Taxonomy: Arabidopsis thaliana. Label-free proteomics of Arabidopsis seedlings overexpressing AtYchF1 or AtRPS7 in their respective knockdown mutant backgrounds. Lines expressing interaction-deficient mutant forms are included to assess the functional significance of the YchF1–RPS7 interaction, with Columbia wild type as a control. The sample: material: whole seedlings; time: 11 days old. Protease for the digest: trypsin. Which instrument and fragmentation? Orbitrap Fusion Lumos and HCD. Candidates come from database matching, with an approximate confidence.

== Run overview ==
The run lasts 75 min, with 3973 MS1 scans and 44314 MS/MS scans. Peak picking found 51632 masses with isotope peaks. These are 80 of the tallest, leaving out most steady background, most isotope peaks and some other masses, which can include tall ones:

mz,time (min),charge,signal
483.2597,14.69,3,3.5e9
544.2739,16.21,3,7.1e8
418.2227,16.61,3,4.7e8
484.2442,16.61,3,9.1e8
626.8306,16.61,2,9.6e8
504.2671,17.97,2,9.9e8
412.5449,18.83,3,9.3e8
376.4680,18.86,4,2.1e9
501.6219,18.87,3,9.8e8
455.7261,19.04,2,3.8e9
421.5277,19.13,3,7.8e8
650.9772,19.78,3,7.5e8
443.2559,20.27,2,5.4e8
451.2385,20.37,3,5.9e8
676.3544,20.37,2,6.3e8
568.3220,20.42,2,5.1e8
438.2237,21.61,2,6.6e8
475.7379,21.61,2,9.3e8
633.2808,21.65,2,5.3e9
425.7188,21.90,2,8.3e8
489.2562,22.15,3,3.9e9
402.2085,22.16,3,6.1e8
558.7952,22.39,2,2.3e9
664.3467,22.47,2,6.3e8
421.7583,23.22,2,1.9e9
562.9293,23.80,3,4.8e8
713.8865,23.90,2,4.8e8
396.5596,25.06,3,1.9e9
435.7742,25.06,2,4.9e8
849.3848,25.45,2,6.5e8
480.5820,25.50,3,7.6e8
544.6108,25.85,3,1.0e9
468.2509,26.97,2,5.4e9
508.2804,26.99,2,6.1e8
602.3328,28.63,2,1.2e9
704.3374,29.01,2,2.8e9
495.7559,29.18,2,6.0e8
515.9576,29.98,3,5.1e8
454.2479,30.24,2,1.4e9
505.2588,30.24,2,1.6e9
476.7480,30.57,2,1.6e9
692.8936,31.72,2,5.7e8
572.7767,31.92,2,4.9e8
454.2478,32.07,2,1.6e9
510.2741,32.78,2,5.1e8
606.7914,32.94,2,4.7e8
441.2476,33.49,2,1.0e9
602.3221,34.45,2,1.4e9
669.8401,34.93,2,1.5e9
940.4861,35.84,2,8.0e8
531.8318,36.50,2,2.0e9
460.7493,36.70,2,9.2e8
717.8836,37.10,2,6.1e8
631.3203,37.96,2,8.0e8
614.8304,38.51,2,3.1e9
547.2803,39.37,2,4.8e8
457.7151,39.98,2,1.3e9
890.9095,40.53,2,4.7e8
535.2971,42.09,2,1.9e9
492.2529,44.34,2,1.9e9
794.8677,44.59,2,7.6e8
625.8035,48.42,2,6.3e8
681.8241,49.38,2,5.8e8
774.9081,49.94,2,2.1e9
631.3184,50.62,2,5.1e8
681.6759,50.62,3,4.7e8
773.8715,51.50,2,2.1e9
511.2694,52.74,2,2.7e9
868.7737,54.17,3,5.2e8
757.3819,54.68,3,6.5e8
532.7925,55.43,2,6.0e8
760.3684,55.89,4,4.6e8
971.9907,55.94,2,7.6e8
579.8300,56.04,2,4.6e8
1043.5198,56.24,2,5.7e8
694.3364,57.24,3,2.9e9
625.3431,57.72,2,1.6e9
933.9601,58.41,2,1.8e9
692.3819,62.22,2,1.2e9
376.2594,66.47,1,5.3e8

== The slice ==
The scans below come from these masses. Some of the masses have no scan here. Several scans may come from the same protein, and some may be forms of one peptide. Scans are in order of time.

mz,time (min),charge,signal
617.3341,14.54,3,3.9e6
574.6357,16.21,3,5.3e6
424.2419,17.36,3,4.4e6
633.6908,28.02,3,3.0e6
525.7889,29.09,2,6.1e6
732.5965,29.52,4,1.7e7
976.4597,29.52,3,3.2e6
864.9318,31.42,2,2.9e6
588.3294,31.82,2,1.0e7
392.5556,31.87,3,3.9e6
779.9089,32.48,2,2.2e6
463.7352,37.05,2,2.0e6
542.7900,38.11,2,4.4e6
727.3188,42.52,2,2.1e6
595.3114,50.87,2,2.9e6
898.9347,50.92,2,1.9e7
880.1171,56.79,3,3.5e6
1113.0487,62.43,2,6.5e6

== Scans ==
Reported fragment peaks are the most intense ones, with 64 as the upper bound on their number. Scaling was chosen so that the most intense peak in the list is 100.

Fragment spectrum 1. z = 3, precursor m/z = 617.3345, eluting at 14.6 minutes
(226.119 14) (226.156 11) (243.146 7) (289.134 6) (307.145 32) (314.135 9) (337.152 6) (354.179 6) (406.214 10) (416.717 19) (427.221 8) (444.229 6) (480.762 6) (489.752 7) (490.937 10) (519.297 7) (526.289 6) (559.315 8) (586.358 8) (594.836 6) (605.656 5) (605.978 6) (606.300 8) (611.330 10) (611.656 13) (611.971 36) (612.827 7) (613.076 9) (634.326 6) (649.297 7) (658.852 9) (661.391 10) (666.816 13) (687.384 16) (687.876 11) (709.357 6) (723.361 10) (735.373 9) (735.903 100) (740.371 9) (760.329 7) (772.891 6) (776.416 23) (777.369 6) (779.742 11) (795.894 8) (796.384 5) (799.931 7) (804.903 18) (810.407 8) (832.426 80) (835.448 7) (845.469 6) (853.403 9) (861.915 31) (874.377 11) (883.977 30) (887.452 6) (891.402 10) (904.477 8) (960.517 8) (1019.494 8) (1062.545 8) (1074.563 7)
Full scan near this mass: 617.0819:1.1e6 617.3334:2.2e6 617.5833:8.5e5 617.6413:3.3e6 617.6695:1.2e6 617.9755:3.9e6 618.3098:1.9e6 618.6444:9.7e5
Candidate: KIGTSVTTGTQDSGELKK
Confidence: 90%
Protein: H15 domain-containing protein (C24_LOCUS13037, A0A5S9XER3)
Fragment annotation:
(226.119 14)(?) (226.156 11)(?) (243.146 7)(?) (289.134 6)(?) (307.145 32)(?) (314.135 9)(?) (337.152 6)(?) (354.179 6)(?) (406.214 10)(?) (416.717 19)(?) (427.221 8)(?) (444.229 6)(y8-NH3^2) (480.762 6)(?) (489.752 7)(?) (490.937 10)(?) (519.297 7)(?) (526.289 6)(?) (559.315 8)(?) (586.358 8)(b6) (594.836 6)(?) (605.656 5)(?) (605.978 6)(?) (606.300 8)(?) (611.330 10)(p-H2O^3) (611.656 13)(p-NH3^3) (611.971 36)(?) (612.827 7)(?) (613.076 9)(?) (634.326 6)(?) (649.297 7)(?) (658.852 9)(?) (661.391 10)(y6) (666.816 13)(?) (687.384 16)(?) (687.876 11)(?) (709.357 6)(?) (723.361 10)(?) (735.373 9)(?) (735.903 100)(?) (740.371 9)(?) (760.329 7)(?) (772.891 6)(?) (776.416 23)(y7) (777.369 6)(?) (779.742 11)(?) (795.894 8)(y16-H2O^2) (796.384 5)(y16-NH3^2) (799.931 7)(?) (804.903 18)(y16^2) (810.407 8)(?) (832.426 80)(?) (835.448 7)(?) (845.469 6)(b9) (853.403 9)(?) (861.915 31)(?) (874.377 11)(?) (883.977 30)(?) (887.452 6)(y8-NH3) (891.402 10)(?) (904.477 8)(y8) (960.517 8)(?) (1019.494 8)(?) (1062.545 8)(y10) (1074.563 7)(b11)
Probably co-isolated: KNEYNQNKPTDIVC(+57.02)K, 3+, precursor 617.64. Ions: b2 243.146, y2 307.145, y3 406.214, y4 519.297, y5 634.326, b5 649.297, y6 735.373, y7 832.426, b7 891.402, y8 960.517, b8 1019.494

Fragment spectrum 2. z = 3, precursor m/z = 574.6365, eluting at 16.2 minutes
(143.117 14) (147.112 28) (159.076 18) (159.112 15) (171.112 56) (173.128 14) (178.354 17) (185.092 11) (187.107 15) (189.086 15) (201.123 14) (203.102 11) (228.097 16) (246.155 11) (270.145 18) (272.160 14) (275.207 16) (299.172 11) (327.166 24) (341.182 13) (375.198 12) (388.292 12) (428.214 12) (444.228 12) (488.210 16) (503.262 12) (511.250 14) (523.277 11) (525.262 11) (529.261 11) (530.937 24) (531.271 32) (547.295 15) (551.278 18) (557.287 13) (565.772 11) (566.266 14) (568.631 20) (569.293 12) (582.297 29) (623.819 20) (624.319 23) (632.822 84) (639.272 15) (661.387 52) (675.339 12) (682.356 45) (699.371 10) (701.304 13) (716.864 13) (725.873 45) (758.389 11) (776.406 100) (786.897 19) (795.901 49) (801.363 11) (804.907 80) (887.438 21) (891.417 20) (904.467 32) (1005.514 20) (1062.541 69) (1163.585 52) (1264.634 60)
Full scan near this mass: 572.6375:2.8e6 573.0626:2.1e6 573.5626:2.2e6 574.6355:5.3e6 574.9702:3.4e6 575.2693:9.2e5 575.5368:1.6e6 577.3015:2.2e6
Compared with scan 1, this peptide measures about 128.09 Da lighter. Recurring here: that scan's y6, y7, y8, y10 and y16^2.
Candidate: IGTSVTTGTQDSGELKK
Confidence: 99%
Protein: H15 domain-containing protein (C24_LOCUS13037, A0A5S9XER3)
Fragment annotation:
(143.117 14)(a2) (147.112 28)(y1) (159.076 18)(int GT) (159.112 15)(int SV-CO) (171.112 56)(b2) (173.128 14)(int VT-CO) (178.354 17)(?) (185.092 11)(int TT-H2O) (187.107 15)(int SV) (189.086 15)(int TS) (201.123 14)(int VT) (203.102 11)(int TT) (228.097 16)(?) (246.155 11)(?) (270.145 18)(?) (272.160 14)(b3) (275.207 16)(y2) (299.172 11)(?) (327.166 24)(?) (341.182 13)(b4-H2O) (375.198 12)(?) (388.292 12)(y3) (428.214 12)(?) (444.228 12)(y8-NH3^2) (488.210 16)(?) (503.262 12)(y9^2) (511.250 14)(?) (523.277 11)(?) (525.262 11)(?) (529.261 11)(?) (530.937 24)(?) (531.271 32)(?) (547.295 15)(?) (551.278 18)(?) (557.287 13)(?) (565.772 11)(?) (566.266 14)(?) (568.631 20)(p-H2O^3) (569.293 12)(?) (582.297 29)(y11^2) (623.819 20)(y12-H2O^2) (624.319 23)(y12-H2O^2 13C) (632.822 84)(y12^2) (639.272 15)(?) (661.387 52)(y6) (675.339 12)(?) (682.356 45)(y13^2) (699.371 10)(b8-H2O) (701.304 13)(?) (716.864 13)(y14-H2O^2) (725.873 45)(y14^2) (758.389 11)(?) (776.406 100)(y7) (786.897 19)(?) (795.901 49)(y16-H2O^2) (801.363 11)(?) (804.907 80)(y16^2) (887.438 21)(y8-NH3) (891.417 20)(?) (904.467 32)(y8) (1005.514 20)(y9) (1062.541 69)(y10) (1163.585 52)(y11) (1264.634 60)(y12)

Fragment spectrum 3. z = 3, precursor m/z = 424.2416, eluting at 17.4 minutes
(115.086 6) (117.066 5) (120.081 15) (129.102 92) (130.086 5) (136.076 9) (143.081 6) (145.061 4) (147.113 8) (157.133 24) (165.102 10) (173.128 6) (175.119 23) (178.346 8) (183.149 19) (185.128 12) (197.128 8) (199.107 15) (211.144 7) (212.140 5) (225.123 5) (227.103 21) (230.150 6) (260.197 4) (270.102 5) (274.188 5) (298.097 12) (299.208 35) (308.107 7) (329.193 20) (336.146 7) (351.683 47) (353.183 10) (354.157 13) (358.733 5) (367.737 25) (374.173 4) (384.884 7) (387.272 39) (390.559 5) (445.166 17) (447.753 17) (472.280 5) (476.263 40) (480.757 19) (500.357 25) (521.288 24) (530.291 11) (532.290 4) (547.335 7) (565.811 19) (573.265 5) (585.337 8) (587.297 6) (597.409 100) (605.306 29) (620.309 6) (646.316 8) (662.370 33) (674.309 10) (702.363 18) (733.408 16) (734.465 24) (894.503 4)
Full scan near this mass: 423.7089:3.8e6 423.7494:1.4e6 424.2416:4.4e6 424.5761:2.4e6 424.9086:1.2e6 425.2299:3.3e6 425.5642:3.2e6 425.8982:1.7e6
Candidate: TKFC(+57.02)HPILVR
Confidence: 99%
Protein: L-ascorbate peroxidase S, chloroplastic/mitochondrial (APXS, Q42592) (or a close relative)
Fragment annotation:
(115.086 6)(?) (117.066 5)(?) (120.081 15)(immonium F) (129.102 92)(?) (130.086 5)(?) (136.076 9)(?) (143.081 6)(?) (145.061 4)(?) (147.113 8)(?) (157.133 24)(?) (165.102 10)(?) (173.128 6)(?) (175.119 23)(y1) (178.346 8)(?) (183.149 19)(?) (185.128 12)(?) (197.128 8)(?) (199.107 15)(?) (211.144 7)(?) (212.140 5)(b2-H2O) (225.123 5)(?) (227.103 21)(?) (230.150 6)(b2) (260.197 4)(?) (270.102 5)(?) (274.188 5)(y2) (298.097 12)(?) (299.208 35)(y5^2) (308.107 7)(?) (329.193 20)(?) (336.146 7)(?) (351.683 47)(?) (353.183 10)(?) (354.157 13)(?) (358.733 5)(?) (367.737 25)(y6^2) (374.173 4)(?) (384.884 7)(?) (387.272 39)(y3) (390.559 5)(y9^3) (445.166 17)(int FC(+57.02)H) (447.753 17)(y7^2) (472.280 5)(?) (476.263 40)(?) (480.757 19)(?) (500.357 25)(y4) (521.288 24)(y8^2) (530.291 11)(?) (532.290 4)(?) (547.335 7)(?) (565.811 19)(?) (573.265 5)(int KFC(+57.02)H) (585.337 8)(y9^2) (587.297 6)(?) (597.409 100)(y5) (605.306 29)(?) (620.309 6)(?) (646.316 8)(a5) (662.370 33)(?) (674.309 10)(b5) (702.363 18)(?) (733.408 16)(?) (734.465 24)(y6) (894.503 4)(y7)

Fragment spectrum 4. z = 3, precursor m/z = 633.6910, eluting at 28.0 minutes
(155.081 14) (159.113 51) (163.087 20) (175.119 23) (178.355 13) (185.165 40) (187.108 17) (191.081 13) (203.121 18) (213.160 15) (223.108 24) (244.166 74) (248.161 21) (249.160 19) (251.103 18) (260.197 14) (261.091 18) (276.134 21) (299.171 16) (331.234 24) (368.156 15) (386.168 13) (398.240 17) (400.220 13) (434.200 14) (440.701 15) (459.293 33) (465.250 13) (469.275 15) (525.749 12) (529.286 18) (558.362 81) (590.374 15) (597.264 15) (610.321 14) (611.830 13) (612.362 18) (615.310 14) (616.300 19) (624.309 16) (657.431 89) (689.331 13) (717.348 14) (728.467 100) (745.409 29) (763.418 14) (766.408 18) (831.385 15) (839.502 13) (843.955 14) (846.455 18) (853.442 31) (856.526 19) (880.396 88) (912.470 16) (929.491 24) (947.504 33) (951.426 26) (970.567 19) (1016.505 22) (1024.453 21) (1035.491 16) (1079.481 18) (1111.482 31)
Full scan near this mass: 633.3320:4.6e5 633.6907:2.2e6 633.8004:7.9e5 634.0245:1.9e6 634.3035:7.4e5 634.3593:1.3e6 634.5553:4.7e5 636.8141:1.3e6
Candidate: VLKDGVTSENQAVVQAIK
Confidence: 99%
Protein: H15 domain-containing protein (C24_LOCUS13037, A0A5S9XER3)
Fragment annotation:
(155.081 14)(?) (159.113 51)(?) (163.087 20)(?) (175.119 23)(?) (178.355 13)(?) (185.165 40)(a2) (187.108 17)(?) (191.081 13)(?) (203.121 18)(?) (213.160 15)(b2) (223.108 24)(?) (244.166 74)(?) (248.161 21)(?) (249.160 19)(?) (251.103 18)(?) (260.197 14)(y2) (261.091 18)(?) (276.134 21)(?) (299.171 16)(int QAV) (331.234 24)(y3) (368.156 15)(?) (386.168 13)(?) (398.240 17)(int QAVV) (400.220 13)(int KDGV) (434.200 14)(?) (440.701 15)(?) (459.293 33)(y4) (465.250 13)(b9^2) (469.275 15)(?) (525.749 12)(?) (529.286 18)(?) (558.362 81)(y5) (590.374 15)(?) (597.264 15)(?) (610.321 14)(?) (611.830 13)(?) (612.362 18)(?) (615.310 14)(?) (616.300 19)(?) (624.309 16)(?) (657.431 89)(y6) (689.331 13)(?) (717.348 14)(?) (728.467 100)(y7) (745.409 29)(?) (763.418 14)(?) (766.408 18)(?) (831.385 15)(?) (839.502 13)(y8-NH3) (843.955 14)(y16^2) (846.455 18)(?) (853.442 31)(?) (856.526 19)(y8) (880.396 88)(?) (912.470 16)(b9-NH3) (929.491 24)(b9) (947.504 33)(?) (951.426 26)(?) (970.567 19)(y9) (1016.505 22)(?) (1024.453 21)(?) (1035.491 16)(?) (1079.481 18)(?) (1111.482 31)(?)

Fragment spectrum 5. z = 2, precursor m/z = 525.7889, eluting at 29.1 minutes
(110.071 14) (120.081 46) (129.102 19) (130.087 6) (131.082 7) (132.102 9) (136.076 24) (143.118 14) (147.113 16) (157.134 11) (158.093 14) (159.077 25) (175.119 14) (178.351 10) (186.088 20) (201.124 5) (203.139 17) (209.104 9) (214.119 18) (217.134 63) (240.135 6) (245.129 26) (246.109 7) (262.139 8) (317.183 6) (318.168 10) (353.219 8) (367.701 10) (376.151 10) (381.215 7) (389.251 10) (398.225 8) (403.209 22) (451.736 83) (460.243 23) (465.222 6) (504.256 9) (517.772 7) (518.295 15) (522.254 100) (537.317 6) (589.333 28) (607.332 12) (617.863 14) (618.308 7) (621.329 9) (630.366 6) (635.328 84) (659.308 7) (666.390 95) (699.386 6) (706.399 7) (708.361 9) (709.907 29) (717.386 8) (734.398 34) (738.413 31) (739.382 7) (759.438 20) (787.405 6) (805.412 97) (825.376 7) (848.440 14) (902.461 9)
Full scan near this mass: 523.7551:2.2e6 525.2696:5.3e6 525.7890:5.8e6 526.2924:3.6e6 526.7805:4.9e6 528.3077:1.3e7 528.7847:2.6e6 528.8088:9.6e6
Candidate: HAANAGLVNAL
Confidence: 99%
Protein: L-ascorbate peroxidase S, chloroplastic/mitochondrial (APXS, Q42592)
Fragment annotation:
(110.071 14)(immonium H) (120.081 46)(?) (129.102 19)(?) (130.087 6)(?) (131.082 7)(?) (132.102 9)(y1) (136.076 24)(?) (143.118 14)(?) (147.113 16)(?) (157.134 11)(?) (158.093 14)(?) (159.077 25)(?) (175.119 14)(?) (178.351 10)(?) (186.088 20)(?) (201.124 5)(?) (203.139 17)(y2) (209.104 9)(b2) (214.119 18)(?) (217.134 63)(?) (240.135 6)(?) (245.129 26)(?) (246.109 7)(?) (262.139 8)(?) (317.183 6)(y3) (318.168 10)(b7^2) (353.219 8)(?) (367.701 10)(b8^2) (376.151 10)(?) (381.215 7)(?) (389.251 10)(?) (398.225 8)(?) (403.209 22)(?) (451.736 83)(?) (460.243 23)(b10^2) (465.222 6)(b5) (504.256 9)(?) (517.772 7)(?) (518.295 15)(?) (522.254 100)(?) (537.317 6)(?) (589.333 28)(?) (607.332 12)(a7) (617.863 14)(?) (618.308 7)(?) (621.329 9)(?) (630.366 6)(?) (635.328 84)(b7) (659.308 7)(?) (666.390 95)(?) (699.386 6)(?) (706.399 7)(a8) (708.361 9)(?) (709.907 29)(?) (717.386 8)(?) (734.398 34)(b8) (738.413 31)(?) (739.382 7)(?) (759.438 20)(?) (787.405 6)(?) (805.412 97)(?) (825.376 7)(?) (848.440 14)(b9) (902.461 9)(?)

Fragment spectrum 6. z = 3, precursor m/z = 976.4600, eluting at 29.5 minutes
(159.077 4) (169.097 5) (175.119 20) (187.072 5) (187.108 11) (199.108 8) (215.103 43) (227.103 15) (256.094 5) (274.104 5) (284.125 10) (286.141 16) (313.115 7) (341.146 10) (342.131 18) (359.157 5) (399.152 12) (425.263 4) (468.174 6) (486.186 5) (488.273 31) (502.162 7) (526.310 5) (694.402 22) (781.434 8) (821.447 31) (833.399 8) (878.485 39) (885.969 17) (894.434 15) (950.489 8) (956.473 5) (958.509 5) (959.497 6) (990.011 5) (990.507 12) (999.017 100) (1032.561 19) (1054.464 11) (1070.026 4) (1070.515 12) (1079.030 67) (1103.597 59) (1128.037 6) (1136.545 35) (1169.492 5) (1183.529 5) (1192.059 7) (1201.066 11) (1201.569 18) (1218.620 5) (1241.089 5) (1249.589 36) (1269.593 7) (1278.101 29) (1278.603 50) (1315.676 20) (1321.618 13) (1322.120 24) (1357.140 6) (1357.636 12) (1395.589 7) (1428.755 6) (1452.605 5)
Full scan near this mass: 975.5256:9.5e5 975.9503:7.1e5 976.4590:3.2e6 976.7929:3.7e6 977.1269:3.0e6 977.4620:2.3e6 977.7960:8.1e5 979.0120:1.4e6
Candidate: VDASGPEDC(+57.02)PEEGRLPDAGPPSPATHLR
Confidence: 99%
Protein: L-ascorbate peroxidase S, chloroplastic/mitochondrial (APXS, Q42592)
Fragment annotation:
(159.077 4)(int AS) (169.097 5)(int PA) (175.119 20)(y1) (187.072 5)(int DA) (187.108 11)(a2) (199.108 8)(int PE-CO) (215.103 43)(b2) (227.103 15)(int PE) (256.094 5)(int DAS-H2O) (274.104 5)(int DAS) (284.125 10)(int GPE) (286.141 16)(b3) (313.115 7)(?) (341.146 10)(int PDAG) (342.131 18)(int PED) (359.157 5)(?) (399.152 12)(int GPED) (425.263 4)(y3) (468.174 6)(?) (486.186 5)(?) (488.273 31)(y9^2) (502.162 7)(int PEDC(+57.02)) (526.310 5)(y4) (694.402 22)(y6) (781.434 8)(y7) (821.447 31)(y16^2) (833.399 8)(?) (878.485 39)(y8) (885.969 17)(y17^2) (894.434 15)(?) (950.489 8)(y18^2) (956.473 5)(?) (958.509 5)(y9-NH3) (959.497 6)(?) (990.011 5)(y19-H2O^2) (990.507 12)(y19-NH3^2) (999.017 100)(y19^2) (1032.561 19)(y10) (1054.464 11)(?) (1070.026 4)(y20-H2O^2) (1070.515 12)(y20-NH3^2) (1079.030 67)(y20^2) (1103.597 59)(y11) (1128.037 6)(y21-NH3^2) (1136.545 35)(y21^2) (1169.492 5)(?) (1183.529 5)(?) (1192.059 7)(y22-H2O^2) (1201.066 11)(y22^2) (1201.569 18)(y22^2 13C) (1218.620 5)(y12) (1241.089 5)(y23-NH3^2) (1249.589 36)(y23^2) (1269.593 7)(y24-NH3^2) (1278.101 29)(y24^2) (1278.603 50)(y24^2 13C) (1315.676 20)(y13) (1321.618 13)(y25^2) (1322.120 24)(y25^2 13C) (1357.140 6)(y26^2) (1357.636 12)(y26^2 13C) (1395.589 7)(?) (1428.755 6)(y14) (1452.605 5)(?)

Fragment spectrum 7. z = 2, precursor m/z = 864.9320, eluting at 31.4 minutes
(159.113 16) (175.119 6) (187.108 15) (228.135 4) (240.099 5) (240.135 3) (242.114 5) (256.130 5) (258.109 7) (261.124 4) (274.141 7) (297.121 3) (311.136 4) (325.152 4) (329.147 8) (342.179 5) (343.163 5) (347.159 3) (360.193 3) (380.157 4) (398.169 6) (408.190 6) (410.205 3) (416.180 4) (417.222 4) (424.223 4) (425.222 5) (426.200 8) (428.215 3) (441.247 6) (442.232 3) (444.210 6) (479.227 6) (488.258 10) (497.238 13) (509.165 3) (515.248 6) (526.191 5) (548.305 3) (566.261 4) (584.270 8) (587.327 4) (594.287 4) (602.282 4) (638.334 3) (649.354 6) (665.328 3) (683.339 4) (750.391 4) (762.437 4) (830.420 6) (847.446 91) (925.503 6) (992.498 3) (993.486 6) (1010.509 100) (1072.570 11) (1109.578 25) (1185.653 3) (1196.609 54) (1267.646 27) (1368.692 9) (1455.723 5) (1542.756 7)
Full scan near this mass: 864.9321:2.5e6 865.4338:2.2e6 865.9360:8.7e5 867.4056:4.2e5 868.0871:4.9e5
Candidate: SVSSTASVYPYVANGAR
Confidence: 99%
Protein: H15 domain-containing protein (C24_LOCUS13037, A0A5S9XER3)
Fragment annotation:
(159.113 16)(a2) (175.119 6)(y1) (187.108 15)(b2) (228.135 4)(?) (240.099 5)(?) (240.135 3)(?) (242.114 5)(?) (256.130 5)(b3-H2O) (258.109 7)(?) (261.124 4)(int YP) (274.141 7)(b3) (297.121 3)(?) (311.136 4)(?) (325.152 4)(?) (329.147 8)(?) (342.179 5)(int VANG) (343.163 5)(b4-H2O) (347.159 3)(int SSTA) (360.193 3)(int VYP) (380.157 4)(?) (398.169 6)(?) (408.190 6)(?) (410.205 3)(?) (416.180 4)(?) (417.222 4)(y4) (424.223 4)(y8^2) (425.222 5)(?) (426.200 8)(?) (428.215 3)(?) (441.247 6)(?) (442.232 3)(?) (444.210 6)(b5-H2O) (479.227 6)(?) (488.258 10)(y5) (497.238 13)(?) (509.165 3)(?) (515.248 6)(b6-H2O) (526.191 5)(?) (548.305 3)(?) (566.261 4)(?) (584.270 8)(?) (587.327 4)(y6) (594.287 4)(?) (602.282 4)(b7-H2O) (638.334 3)(?) (649.354 6)(?) (665.328 3)(?) (683.339 4)(?) (750.391 4)(y7) (762.437 4)(?) (830.420 6)(y8-NH3) (847.446 91)(y8) (925.503 6)(?) (992.498 3)(?) (993.486 6)(y9-NH3) (1010.509 100)(y9) (1072.570 11)(?) (1109.578 25)(y10) (1185.653 3)(?) (1196.609 54)(y11) (1267.646 27)(y12) (1368.692 9)(y13) (1455.723 5)(y14) (1542.756 7)(y15)

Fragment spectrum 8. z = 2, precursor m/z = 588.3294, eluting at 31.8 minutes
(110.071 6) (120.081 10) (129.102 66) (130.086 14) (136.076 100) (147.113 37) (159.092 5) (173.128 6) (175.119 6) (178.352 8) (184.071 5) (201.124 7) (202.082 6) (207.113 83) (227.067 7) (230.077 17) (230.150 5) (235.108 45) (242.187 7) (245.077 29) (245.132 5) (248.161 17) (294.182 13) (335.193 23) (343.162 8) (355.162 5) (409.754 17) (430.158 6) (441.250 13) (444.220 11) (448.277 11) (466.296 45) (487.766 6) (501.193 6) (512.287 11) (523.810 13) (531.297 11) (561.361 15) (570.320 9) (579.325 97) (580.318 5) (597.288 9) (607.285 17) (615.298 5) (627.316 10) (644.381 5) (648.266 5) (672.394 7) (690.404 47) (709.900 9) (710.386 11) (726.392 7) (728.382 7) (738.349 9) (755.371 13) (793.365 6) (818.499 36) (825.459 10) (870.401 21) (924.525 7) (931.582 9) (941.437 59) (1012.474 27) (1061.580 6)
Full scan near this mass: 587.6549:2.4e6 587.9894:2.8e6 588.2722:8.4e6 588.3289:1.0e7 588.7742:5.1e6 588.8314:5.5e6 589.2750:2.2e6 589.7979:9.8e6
Candidate: EDIKELLSTK
Confidence: 99%
Protein: L-ascorbate peroxidase S, chloroplastic/mitochondrial (APXS, Q42592)
Fragment annotation:
(110.071 6)(?) (120.081 10)(?) (129.102 66)(y1-H2O) (130.086 14)(y1-NH3) (136.076 100)(?) (147.113 37)(y1) (159.092 5)(?) (173.128 6)(?) (175.119 6)(?) (178.352 8)(?) (184.071 5)(?) (201.124 7)(?) (202.082 6)(?) (207.113 83)(?) (227.067 7)(b2-H2O) (230.077 17)(?) (230.150 5)(y2-H2O) (235.108 45)(?) (242.187 7)(?) (245.077 29)(b2) (245.132 5)(?) (248.161 17)(y2) (294.182 13)(?) (335.193 23)(y3) (343.162 8)(?) (355.162 5)(?) (409.754 17)(y7^2) (430.158 6)(?) (441.250 13)(?) (444.220 11)(?) (448.277 11)(y4) (466.296 45)(y8^2) (487.766 6)(?) (501.193 6)(?) (512.287 11)(?) (523.810 13)(y9^2) (531.297 11)(?) (561.361 15)(y5) (570.320 9)(?) (579.325 97)(p-H2O^2) (580.318 5)(?) (597.288 9)(b5-H2O) (607.285 17)(?) (615.298 5)(b5) (627.316 10)(?) (644.381 5)(?) (648.266 5)(?) (672.394 7)(y6-H2O) (690.404 47)(y6) (709.900 9)(?) (710.386 11)(?) (726.392 7)(?) (728.382 7)(b6) (738.349 9)(?) (755.371 13)(?) (793.365 6)(?) (818.499 36)(y7) (825.459 10)(?) (870.401 21)(?) (924.525 7)(?) (931.582 9)(y8) (941.437 59)(?) (1012.474 27)(?) (1061.580 6)(?)
Probably co-isolated: YAADQDAFFK, 2+, precursor 588.27. Ions: b2 235.108, y2 294.182, y3 441.250, y4 512.287, y5 627.316, y6 755.371, y7 870.401, y8 941.437, y9 1012.474

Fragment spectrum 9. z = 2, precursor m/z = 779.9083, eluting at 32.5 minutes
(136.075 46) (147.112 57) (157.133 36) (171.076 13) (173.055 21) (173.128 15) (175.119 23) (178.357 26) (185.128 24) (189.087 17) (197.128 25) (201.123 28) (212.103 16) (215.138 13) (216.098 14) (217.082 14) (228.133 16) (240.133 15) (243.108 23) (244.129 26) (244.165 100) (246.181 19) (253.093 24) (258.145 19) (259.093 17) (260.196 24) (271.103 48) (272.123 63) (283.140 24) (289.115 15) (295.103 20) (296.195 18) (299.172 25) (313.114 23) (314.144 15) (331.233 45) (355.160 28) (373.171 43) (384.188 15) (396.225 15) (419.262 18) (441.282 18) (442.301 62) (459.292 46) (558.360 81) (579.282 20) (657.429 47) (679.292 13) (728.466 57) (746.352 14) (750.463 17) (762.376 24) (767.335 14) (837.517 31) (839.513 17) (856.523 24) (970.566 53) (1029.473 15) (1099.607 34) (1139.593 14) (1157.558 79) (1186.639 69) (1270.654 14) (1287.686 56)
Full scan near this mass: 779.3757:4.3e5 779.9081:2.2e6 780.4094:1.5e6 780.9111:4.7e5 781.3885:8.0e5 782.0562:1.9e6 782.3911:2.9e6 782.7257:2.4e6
Against scan 4, the neutral mass is about 340.25 Da lighter. Shared peaks include scan 4's y2, y3, y4, y5, y6, y7, y8 and y9.
Candidate: DGVTSENQAVVQAIK
Confidence: 99%
Protein: H15 domain-containing protein (C24_LOCUS13037, A0A5S9XER3)
Fragment annotation:
(136.075 46)(?) (147.112 57)(y1) (157.133 36)(int AI-CO) (171.076 13)(int TS-H2O) (173.055 21)(b2) (173.128 15)(int VT-CO) (175.119 23)(?) (178.357 26)(?) (185.128 24)(int AI) (189.087 17)(int TS) (197.128 25)(?) (201.123 28)(int VT) (212.103 16)(?) (215.138 13)(?) (216.098 14)(?) (217.082 14)(int SE) (228.133 16)(int VQ) (240.133 15)(int GVT-H2O) (243.108 23)(int NQ) (244.129 26)(a3) (244.165 100)(?) (246.181 19)(?) (253.093 24)(?) (258.145 19)(int GVT) (259.093 17)(?) (260.196 24)(y2) (271.103 48)(?) (272.123 63)(b3) (283.140 24)(?) (289.115 15)(?) (295.103 20)(?) (296.195 18)(?) (299.172 25)(int QAV) (313.114 23)(?) (314.144 15)(int NQA) (331.233 45)(y3) (355.160 28)(b4-H2O) (373.171 43)(b4) (384.188 15)(?) (396.225 15)(?) (419.262 18)(?) (441.282 18)(y4-H2O) (442.301 62)(?) (459.292 46)(y4) (558.360 81)(y5) (579.282 20)(?) (657.429 47)(y6) (679.292 13)(?) (728.466 57)(y7) (746.352 14)(?) (750.463 17)(?) (762.376 24)(?) (767.335 14)(?) (837.517 31)(?) (839.513 17)(?) (856.523 24)(y8) (970.566 53)(y9) (1029.473 15)(?) (1099.607 34)(y10) (1139.593 14)(?) (1157.558 79)(?) (1186.639 69)(y11) (1270.654 14)(y12-NH3) (1287.686 56)(y12)

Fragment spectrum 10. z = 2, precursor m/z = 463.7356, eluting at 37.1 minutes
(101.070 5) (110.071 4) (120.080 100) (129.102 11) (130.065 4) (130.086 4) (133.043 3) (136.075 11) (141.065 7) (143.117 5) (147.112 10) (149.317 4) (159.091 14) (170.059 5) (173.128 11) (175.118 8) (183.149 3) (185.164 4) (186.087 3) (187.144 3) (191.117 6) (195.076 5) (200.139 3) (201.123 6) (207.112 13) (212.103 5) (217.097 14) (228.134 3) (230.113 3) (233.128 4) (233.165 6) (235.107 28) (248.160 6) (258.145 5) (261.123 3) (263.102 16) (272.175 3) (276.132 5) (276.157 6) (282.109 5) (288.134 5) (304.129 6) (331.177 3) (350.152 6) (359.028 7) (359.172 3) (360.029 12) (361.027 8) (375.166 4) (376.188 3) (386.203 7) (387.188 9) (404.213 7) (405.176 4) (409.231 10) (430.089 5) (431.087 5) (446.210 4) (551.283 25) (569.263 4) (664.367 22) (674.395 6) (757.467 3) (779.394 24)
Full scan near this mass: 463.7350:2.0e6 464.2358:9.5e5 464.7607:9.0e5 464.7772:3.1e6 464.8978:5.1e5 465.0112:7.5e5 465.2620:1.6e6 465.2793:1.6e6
Candidate: FDIFQEK
Confidence: 99%
Protein: H15 domain-containing protein (C24_LOCUS13037, A0A5S9XER3)
Fragment annotation:
(101.070 5)(immonium Q) (110.071 4)(?) (120.080 100)(immonium F) (129.102 11)(y1-H2O) (130.065 4)(?) (130.086 4)(y1-NH3) (133.043 3)(?) (136.075 11)(?) (141.065 7)(?) (143.117 5)(?) (147.112 10)(y1) (149.317 4)(?) (159.091 14)(?) (170.059 5)(?) (173.128 11)(?) (175.118 8)(?) (183.149 3)(?) (185.164 4)(?) (186.087 3)(?) (187.144 3)(?) (191.117 6)(?) (195.076 5)(?) (200.139 3)(?) (201.123 6)(?) (207.112 13)(?) (212.103 5)(?) (217.097 14)(?) (228.134 3)(?) (230.113 3)(?) (233.128 4)(?) (233.165 6)(?) (235.107 28)(a2) (248.160 6)(?) (258.145 5)(y2-H2O) (261.123 3)(?) (263.102 16)(b2) (272.175 3)(?) (276.132 5)(int FQ) (276.157 6)(y2) (282.109 5)(?) (288.134 5)(?) (304.129 6)(?) (331.177 3)(?) (350.152 6)(?) (359.028 7)(?) (359.172 3)(?) (360.029 12)(?) (361.027 8)(?) (375.166 4)(?) (376.188 3)(b3) (386.203 7)(y3-H2O) (387.188 9)(y3-NH3) (404.213 7)(y3) (405.176 4)(int FQE) (409.231 10)(?) (430.089 5)(?) (431.087 5)(?) (446.210 4)(?) (551.283 25)(y4) (569.263 4)(?) (664.367 22)(y5) (674.395 6)(?) (757.467 3)(?) (779.394 24)(y6)

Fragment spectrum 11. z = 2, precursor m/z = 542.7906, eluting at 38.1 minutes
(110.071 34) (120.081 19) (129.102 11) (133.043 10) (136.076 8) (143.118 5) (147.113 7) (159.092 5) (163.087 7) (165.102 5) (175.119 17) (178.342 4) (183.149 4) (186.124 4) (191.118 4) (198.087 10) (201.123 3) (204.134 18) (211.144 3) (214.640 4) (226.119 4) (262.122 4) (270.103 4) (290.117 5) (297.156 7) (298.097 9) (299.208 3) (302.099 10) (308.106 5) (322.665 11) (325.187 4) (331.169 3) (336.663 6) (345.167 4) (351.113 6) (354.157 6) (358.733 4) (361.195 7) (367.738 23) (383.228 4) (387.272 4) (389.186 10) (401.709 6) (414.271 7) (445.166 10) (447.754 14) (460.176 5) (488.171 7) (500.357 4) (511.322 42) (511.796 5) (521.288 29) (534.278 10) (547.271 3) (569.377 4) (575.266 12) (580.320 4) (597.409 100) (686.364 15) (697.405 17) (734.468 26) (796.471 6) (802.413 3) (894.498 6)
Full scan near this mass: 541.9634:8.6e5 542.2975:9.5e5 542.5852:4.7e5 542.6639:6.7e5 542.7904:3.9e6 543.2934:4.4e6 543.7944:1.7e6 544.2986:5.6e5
Against scan 3, this peptide measures about 186.14 Da lighter. The peaks in common include scan 3's y3, y4, y5, y5^2, y6, y6^2, y7 and y7^2. Moved by the same mass: that scan's b5 to 488.171 (b3 here).
Candidate: (+43.01)-FC(+57.02)HPILVR
Confidence: 85%
Also possible: none of these [15%]
Protein: L-ascorbate peroxidase S, chloroplastic/mitochondrial (APXS, Q42592) (or a close relative)
Fragment annotation:
(110.071 34)(immonium H) (120.081 19)(immonium F) (129.102 11)(?) (133.043 10)(immonium C(cam)) (136.076 8)(?) (143.118 5)(?) (147.113 7)(?) (159.092 5)(?) (163.087 7)(a1) (165.102 5)(?) (175.119 17)(y1) (178.342 4)(?) (183.149 4)(int PI-CO) (186.124 4)(?) (191.118 4)(?) (198.087 10)(?) (201.123 3)(?) (204.134 18)(?) (211.144 3)(int PI) (214.640 4)(?) (226.119 4)(?) (262.122 4)(?) (270.103 4)(int C(+57.02)H-CO) (290.117 5)(?) (297.156 7)(?) (298.097 9)(int C(+57.02)H) (299.208 3)(y5^2) (302.099 10)(?) (308.106 5)(?) (322.665 11)(?) (325.187 4)(?) (331.169 3)(?) (336.663 6)(?) (345.167 4)(?) (351.113 6)(b2) (354.157 6)(?) (358.733 4)(?) (361.195 7)(?) (367.738 23)(y6^2) (383.228 4)(?) (387.272 4)(y3) (389.186 10)(?) (401.709 6)(?) (414.271 7)(?) (445.166 10)(?) (447.754 14)(y7^2) (460.176 5)(a3) (488.171 7)(b3) (500.357 4)(y4) (511.322 42)(?) (511.796 5)(?) (521.288 29)(?) (534.278 10)(p-NH3^2) (547.271 3)(?) (569.377 4)(?) (575.266 12)(?) (580.320 4)(?) (597.409 100)(y5) (686.364 15)(?) (697.405 17)(?) (734.468 26)(y6) (796.471 6)(?) (802.413 3)(?) (894.498 6)(y7)

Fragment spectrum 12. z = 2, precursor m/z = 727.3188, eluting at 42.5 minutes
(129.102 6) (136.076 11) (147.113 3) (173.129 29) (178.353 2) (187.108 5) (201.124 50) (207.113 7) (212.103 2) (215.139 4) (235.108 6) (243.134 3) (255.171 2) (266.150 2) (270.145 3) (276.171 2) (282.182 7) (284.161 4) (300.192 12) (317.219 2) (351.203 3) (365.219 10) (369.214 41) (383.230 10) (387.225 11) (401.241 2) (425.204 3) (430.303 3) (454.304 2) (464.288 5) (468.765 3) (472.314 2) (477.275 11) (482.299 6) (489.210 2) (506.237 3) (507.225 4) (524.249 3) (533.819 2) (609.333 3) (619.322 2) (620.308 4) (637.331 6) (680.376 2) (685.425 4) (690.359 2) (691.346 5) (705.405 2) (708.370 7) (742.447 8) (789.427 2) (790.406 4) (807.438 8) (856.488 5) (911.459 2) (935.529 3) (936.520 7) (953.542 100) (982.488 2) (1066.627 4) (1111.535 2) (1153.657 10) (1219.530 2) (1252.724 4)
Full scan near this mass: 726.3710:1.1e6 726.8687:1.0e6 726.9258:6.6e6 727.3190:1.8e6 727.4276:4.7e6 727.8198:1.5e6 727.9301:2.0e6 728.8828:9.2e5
Candidate: not identified

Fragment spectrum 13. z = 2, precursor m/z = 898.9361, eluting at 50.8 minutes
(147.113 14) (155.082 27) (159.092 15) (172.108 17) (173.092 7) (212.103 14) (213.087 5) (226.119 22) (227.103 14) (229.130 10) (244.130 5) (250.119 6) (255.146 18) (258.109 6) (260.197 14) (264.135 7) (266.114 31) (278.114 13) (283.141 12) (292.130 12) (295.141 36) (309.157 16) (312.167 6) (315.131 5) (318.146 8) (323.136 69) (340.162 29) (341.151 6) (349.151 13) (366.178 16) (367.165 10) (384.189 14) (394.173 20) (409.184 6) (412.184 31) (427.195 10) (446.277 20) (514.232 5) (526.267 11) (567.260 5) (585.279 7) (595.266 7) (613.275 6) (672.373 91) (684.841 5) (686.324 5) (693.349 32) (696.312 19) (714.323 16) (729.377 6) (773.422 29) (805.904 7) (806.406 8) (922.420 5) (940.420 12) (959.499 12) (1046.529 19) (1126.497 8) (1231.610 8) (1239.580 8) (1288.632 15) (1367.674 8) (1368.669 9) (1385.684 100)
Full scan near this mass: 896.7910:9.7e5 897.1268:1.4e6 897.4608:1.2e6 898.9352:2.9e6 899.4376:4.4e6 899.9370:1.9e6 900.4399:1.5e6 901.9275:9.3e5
Candidate: EGPGAPGGQSWTPEWLK
Confidence: 99%
Protein: L-ascorbate peroxidase S, chloroplastic/mitochondrial (APXS, Q42592)
Fragment annotation:
(147.113 14)(y1) (155.082 27)(int GP) (159.092 15)(immonium W) (172.108 17)(?) (173.092 7)(?) (212.103 14)(int GPG) (213.087 5)(?) (226.119 22)(int PGA) (227.103 14)(int PE) (229.130 10)(?) (244.130 5)(?) (250.119 6)(?) (255.146 18)(?) (258.109 6)(?) (260.197 14)(y2) (264.135 7)(?) (266.114 31)(b3-H2O) (278.114 13)(?) (283.141 12)(int GPGA) (292.130 12)(?) (295.141 36)(?) (309.157 16)(?) (312.167 6)(?) (315.131 5)(?) (318.146 8)(?) (323.136 69)(b4-H2O) (340.162 29)(int PGGQ) (341.151 6)(?) (349.151 13)(?) (366.178 16)(?) (367.165 10)(?) (384.189 14)(a5) (394.173 20)(b5-H2O) (409.184 6)(?) (412.184 31)(b5) (427.195 10)(int PGGQS) (446.277 20)(y3) (514.232 5)(int WTPE) (526.267 11)(int PEWL) (567.260 5)(?) (585.279 7)(?) (595.266 7)(?) (613.275 6)(int PGGQSW) (672.373 91)(y5) (684.841 5)(?) (686.324 5)(?) (693.349 32)(y12^2) (696.312 19)(?) (714.323 16)(?) (729.377 6)(?) (773.422 29)(y6) (805.904 7)(y15^2) (806.406 8)(y15^2 13C) (922.420 5)(?) (940.420 12)(?) (959.499 12)(y7) (1046.529 19)(y8) (1126.497 8)(?) (1231.610 8)(y10) (1239.580 8)(?) (1288.632 15)(y11) (1367.674 8)(y12-H2O) (1368.669 9)(y12-NH3) (1385.684 100)(y12)

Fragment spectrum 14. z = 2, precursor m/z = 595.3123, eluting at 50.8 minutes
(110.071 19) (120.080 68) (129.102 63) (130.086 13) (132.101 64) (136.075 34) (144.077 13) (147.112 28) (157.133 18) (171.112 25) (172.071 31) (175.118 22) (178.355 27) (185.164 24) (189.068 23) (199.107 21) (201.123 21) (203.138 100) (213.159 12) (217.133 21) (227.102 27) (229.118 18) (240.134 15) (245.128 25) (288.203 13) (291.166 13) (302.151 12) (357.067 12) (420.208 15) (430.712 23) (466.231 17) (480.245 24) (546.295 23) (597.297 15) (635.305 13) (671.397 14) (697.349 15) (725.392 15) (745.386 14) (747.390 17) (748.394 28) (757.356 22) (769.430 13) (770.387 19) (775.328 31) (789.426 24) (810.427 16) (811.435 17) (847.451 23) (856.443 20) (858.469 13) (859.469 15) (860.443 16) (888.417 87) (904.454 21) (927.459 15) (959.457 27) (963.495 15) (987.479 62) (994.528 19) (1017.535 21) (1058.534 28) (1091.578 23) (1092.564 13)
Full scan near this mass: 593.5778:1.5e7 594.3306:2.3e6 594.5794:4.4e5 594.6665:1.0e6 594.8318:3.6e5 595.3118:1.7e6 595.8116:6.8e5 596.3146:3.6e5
Candidate: MGLDDKDIVAL
Confidence: 99%
Protein: L-ascorbate peroxidase S, chloroplastic/mitochondrial (APXS, Q42592)
Fragment annotation:
(110.071 19)(?) (120.080 68)(?) (129.102 63)(?) (130.086 13)(?) (132.101 64)(y1) (136.075 34)(?) (144.077 13)(?) (147.112 28)(?) (157.133 18)(?) (171.112 25)(?) (172.071 31)(?) (175.118 22)(?) (178.355 27)(?) (185.164 24)(?) (189.068 23)(b2) (199.107 21)(?) (201.123 21)(?) (203.138 100)(y2) (213.159 12)(?) (217.133 21)(?) (227.102 27)(?) (229.118 18)(?) (240.134 15)(?) (245.128 25)(?) (288.203 13)(?) (291.166 13)(?) (302.151 12)(b3) (357.067 12)(?) (420.208 15)(?) (430.712 23)(?) (466.231 17)(?) (480.245 24)(?) (546.295 23)(?) (597.297 15)(?) (635.305 13)(?) (671.397 14)(?) (697.349 15)(?) (725.392 15)(?) (745.386 14)(?) (747.390 17)(?) (748.394 28)(?) (757.356 22)(?) (769.430 13)(?) (770.387 19)(?) (775.328 31)(b7) (789.426 24)(?) (810.427 16)(?) (811.435 17)(?) (847.451 23)(?) (856.443 20)(?) (858.469 13)(?) (859.469 15)(?) (860.443 16)(?) (888.417 87)(b8) (904.454 21)(?) (927.459 15)(?) (959.457 27)(?) (963.495 15)(?) (987.479 62)(b9) (994.528 19)(?) (1017.535 21)(?) (1058.534 28)(?) (1091.578 23)(?) (1092.564 13)(?)

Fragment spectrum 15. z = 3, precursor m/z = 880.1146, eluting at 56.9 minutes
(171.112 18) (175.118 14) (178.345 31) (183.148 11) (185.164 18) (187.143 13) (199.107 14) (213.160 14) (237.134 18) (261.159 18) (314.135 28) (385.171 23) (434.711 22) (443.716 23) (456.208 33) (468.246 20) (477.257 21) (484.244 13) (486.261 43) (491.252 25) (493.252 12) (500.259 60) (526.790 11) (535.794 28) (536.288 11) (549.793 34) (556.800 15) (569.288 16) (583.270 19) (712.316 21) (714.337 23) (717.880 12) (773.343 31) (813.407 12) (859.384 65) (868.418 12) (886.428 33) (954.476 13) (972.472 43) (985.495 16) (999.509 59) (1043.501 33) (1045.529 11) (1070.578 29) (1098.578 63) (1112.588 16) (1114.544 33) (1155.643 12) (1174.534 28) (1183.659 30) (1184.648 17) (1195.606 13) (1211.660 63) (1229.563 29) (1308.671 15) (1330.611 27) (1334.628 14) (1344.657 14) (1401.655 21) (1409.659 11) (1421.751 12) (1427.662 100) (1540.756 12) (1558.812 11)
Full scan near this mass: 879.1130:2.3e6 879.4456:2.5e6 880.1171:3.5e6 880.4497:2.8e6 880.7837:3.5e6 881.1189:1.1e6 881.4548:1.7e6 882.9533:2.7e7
Candidate: EKRDEDLLVLPTDAAIFEDSSFK
Confidence: 99%
Protein: L-ascorbate peroxidase S, chloroplastic/mitochondrial (APXS, Q42592)
Fragment annotation:
(171.112 18)(int PT-CO) (175.118 14)(?) (178.345 31)(?) (183.148 11)(?) (185.164 18)(int LV-CO) (187.143 13)(?) (199.107 14)(int PT) (213.160 14)(int LV) (237.134 18)(?) (261.159 18)(int IF) (314.135 28)(int PTD) (385.171 23)(int PTDA) (434.711 22)(b7-H2O^2) (443.716 23)(b7^2) (456.208 33)(int PTDAA) (468.246 20)(y4) (477.257 21)(?) (484.244 13)(?) (486.261 43)(?) (491.252 25)(b8-H2O^2) (493.252 12)(?) (500.259 60)(b8^2) (526.790 11)(?) (535.794 28)(?) (536.288 11)(?) (549.793 34)(b9^2) (556.800 15)(?) (569.288 16)(int PTDAAI) (583.270 19)(y5) (712.316 21)(y6) (714.337 23)(y13^2) (717.880 12)(?) (773.343 31)(b6) (813.407 12)(?) (859.384 65)(y7) (868.418 12)(b7-H2O) (886.428 33)(b7) (954.476 13)(?) (972.472 43)(y8) (985.495 16)(?) (999.509 59)(b8) (1043.501 33)(y9) (1045.529 11)(?) (1070.578 29)(a9) (1098.578 63)(b9) (1112.588 16)(?) (1114.544 33)(y10) (1155.643 12)(?) (1174.534 28)(?) (1183.659 30)(a10) (1184.648 17)(?) (1195.606 13)(?) (1211.660 63)(b10) (1229.563 29)(y11) (1308.671 15)(?) (1330.611 27)(y12) (1334.628 14)(?) (1344.657 14)(?) (1401.655 21)(?) (1409.659 11)(y13-H2O) (1421.751 12)(?) (1427.662 100)(y13) (1540.756 12)(y14) (1558.812 11)(?)

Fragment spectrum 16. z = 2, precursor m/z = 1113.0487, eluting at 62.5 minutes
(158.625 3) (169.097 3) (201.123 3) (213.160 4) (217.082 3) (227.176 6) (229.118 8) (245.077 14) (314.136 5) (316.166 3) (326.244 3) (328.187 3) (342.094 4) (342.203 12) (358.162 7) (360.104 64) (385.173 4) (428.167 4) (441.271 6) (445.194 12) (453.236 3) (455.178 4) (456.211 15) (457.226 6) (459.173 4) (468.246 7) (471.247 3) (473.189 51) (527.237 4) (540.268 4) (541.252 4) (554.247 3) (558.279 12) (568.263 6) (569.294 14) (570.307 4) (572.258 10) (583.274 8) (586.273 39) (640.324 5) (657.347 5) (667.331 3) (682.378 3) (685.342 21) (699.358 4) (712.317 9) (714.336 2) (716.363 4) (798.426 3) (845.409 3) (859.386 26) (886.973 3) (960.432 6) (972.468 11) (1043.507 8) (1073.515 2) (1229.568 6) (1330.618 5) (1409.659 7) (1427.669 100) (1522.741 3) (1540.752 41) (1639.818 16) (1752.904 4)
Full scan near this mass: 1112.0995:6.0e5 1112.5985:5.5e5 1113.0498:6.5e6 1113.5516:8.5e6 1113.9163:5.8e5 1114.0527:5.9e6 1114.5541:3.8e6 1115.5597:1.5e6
Against scan 15, the neutral mass is about 413.24 Da lighter. The peaks in common include scan 15's y7, y8, y9, y11, y12, y13, y13^2 and y14. Shifted by that mass: that scan's b6 to 360.104 (b3 here), b7 to 473.189 (b4 here), b8 to 586.273 (b5 here), b9 to 685.342 (b6 here), b10 to 798.426 (b7 here).
Candidate: DEDLLVLPTDAAIFEDSSFK
Confidence: 99%
Protein: L-ascorbate peroxidase S, chloroplastic/mitochondrial (APXS, Q42592)
Fragment annotation:
(158.625 3)(?) (169.097 3)(?) (201.123 3)(int DL-CO) (213.160 4)(int LV) (217.082 3)(a2) (227.176 6)(int LL) (229.118 8)(int DL) (245.077 14)(b2) (314.136 5)(int PTD) (316.166 3)(?) (326.244 3)(int LLV) (328.187 3)(?) (342.094 4)(b3-H2O) (342.203 12)(int DLL) (358.162 7)(int EDL) (360.104 64)(b3) (385.173 4)(int PTDA) (428.167 4)(?) (441.271 6)(int DLLV) (445.194 12)(a4) (453.236 3)(?) (455.178 4)(b4-H2O) (456.211 15)(int PTDAA) (457.226 6)(?) (459.173 4)(?) (468.246 7)(y4) (471.247 3)(int EDLL) (473.189 51)(b4) (527.237 4)(?) (540.268 4)(?) (541.252 4)(?) (554.247 3)(?) (558.279 12)(a5) (568.263 6)(b5-H2O) (569.294 14)(int PTDAAI) (570.307 4)(?) (572.258 10)(?) (583.274 8)(y5) (586.273 39)(b5) (640.324 5)(?) (657.347 5)(a6) (667.331 3)(b6-H2O) (682.378 3)(?) (685.342 21)(b6) (699.358 4)(?) (712.317 9)(y6) (714.336 2)(y13^2) (716.363 4)(?) (798.426 3)(b7) (845.409 3)(?) (859.386 26)(y7) (886.973 3)(?) (960.432 6)(?) (972.468 11)(y8) (1043.507 8)(y9) (1073.515 2)(?) (1229.568 6)(y11) (1330.618 5)(y12) (1409.659 7)(y13-H2O) (1427.669 100)(y13) (1522.741 3)(y14-H2O) (1540.752 41)(y14) (1639.818 16)(y15) (1752.904 4)(y16)

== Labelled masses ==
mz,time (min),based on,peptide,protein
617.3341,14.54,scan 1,KIGTSVTTGTQDSGELKK,H15 domain-containing protein (A0A5S9XER3)
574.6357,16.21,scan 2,IGTSVTTGTQDSGELKK,H15 domain-containing protein (A0A5S9XER3)
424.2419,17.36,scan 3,TKFC(+57.02)HPILVR,APXS (or a close relative)
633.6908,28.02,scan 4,VLKDGVTSENQAVVQAIK,H15 domain-containing protein (A0A5S9XER3)
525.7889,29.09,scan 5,HAANAGLVNAL,APXS
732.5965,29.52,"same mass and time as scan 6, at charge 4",VDASGPEDC(+57.02)PEEGRLPDAGPPSPATHLR,APXS
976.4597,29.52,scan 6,VDASGPEDC(+57.02)PEEGRLPDAGPPSPATHLR,APXS
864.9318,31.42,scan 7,SVSSTASVYPYVANGAR,H15 domain-containing protein (A0A5S9XER3)
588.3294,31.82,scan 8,EDIKELLSTK,APXS
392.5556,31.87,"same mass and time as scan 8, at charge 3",EDIKELLSTK,APXS
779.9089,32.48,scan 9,DGVTSENQAVVQAIK,H15 domain-containing protein (A0A5S9XER3)
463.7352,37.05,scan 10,FDIFQEK,H15 domain-containing protein (A0A5S9XER3)
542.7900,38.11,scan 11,(+43.01)-FC(+57.02)HPILVR,APXS (or a close relative)
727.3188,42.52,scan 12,unlabelled,-
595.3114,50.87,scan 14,MGLDDKDIVAL,APXS
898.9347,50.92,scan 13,EGPGAPGGQSWTPEWLK,APXS
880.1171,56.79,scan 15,EKRDEDLLVLPTDAAIFEDSSFK,APXS
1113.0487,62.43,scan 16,DEDLLVLPTDAAIFEDSSFK,APXS

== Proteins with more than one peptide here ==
- Scans 1, 2, 4, 7, 9 and 10: 6 peptides of H15 domain-containing protein (C24_LOCUS13037, A0A5S9XER3). These scans cover residues 282-298, 364-381, 383-389 and 396-413 of its 480 residues.
- Scans 3, 5, 6, 8, 11, 13, 14, 15 and 16: 9 peptides of L-ascorbate peroxidase S, chloroplastic/mitochondrial (APXS, Q42592). These scans cover residues 112-129, 163-173, 215-242, 248-258, 284-300 and 311-333 of its 372 residues. 2 of the peptides could also come from a close relative.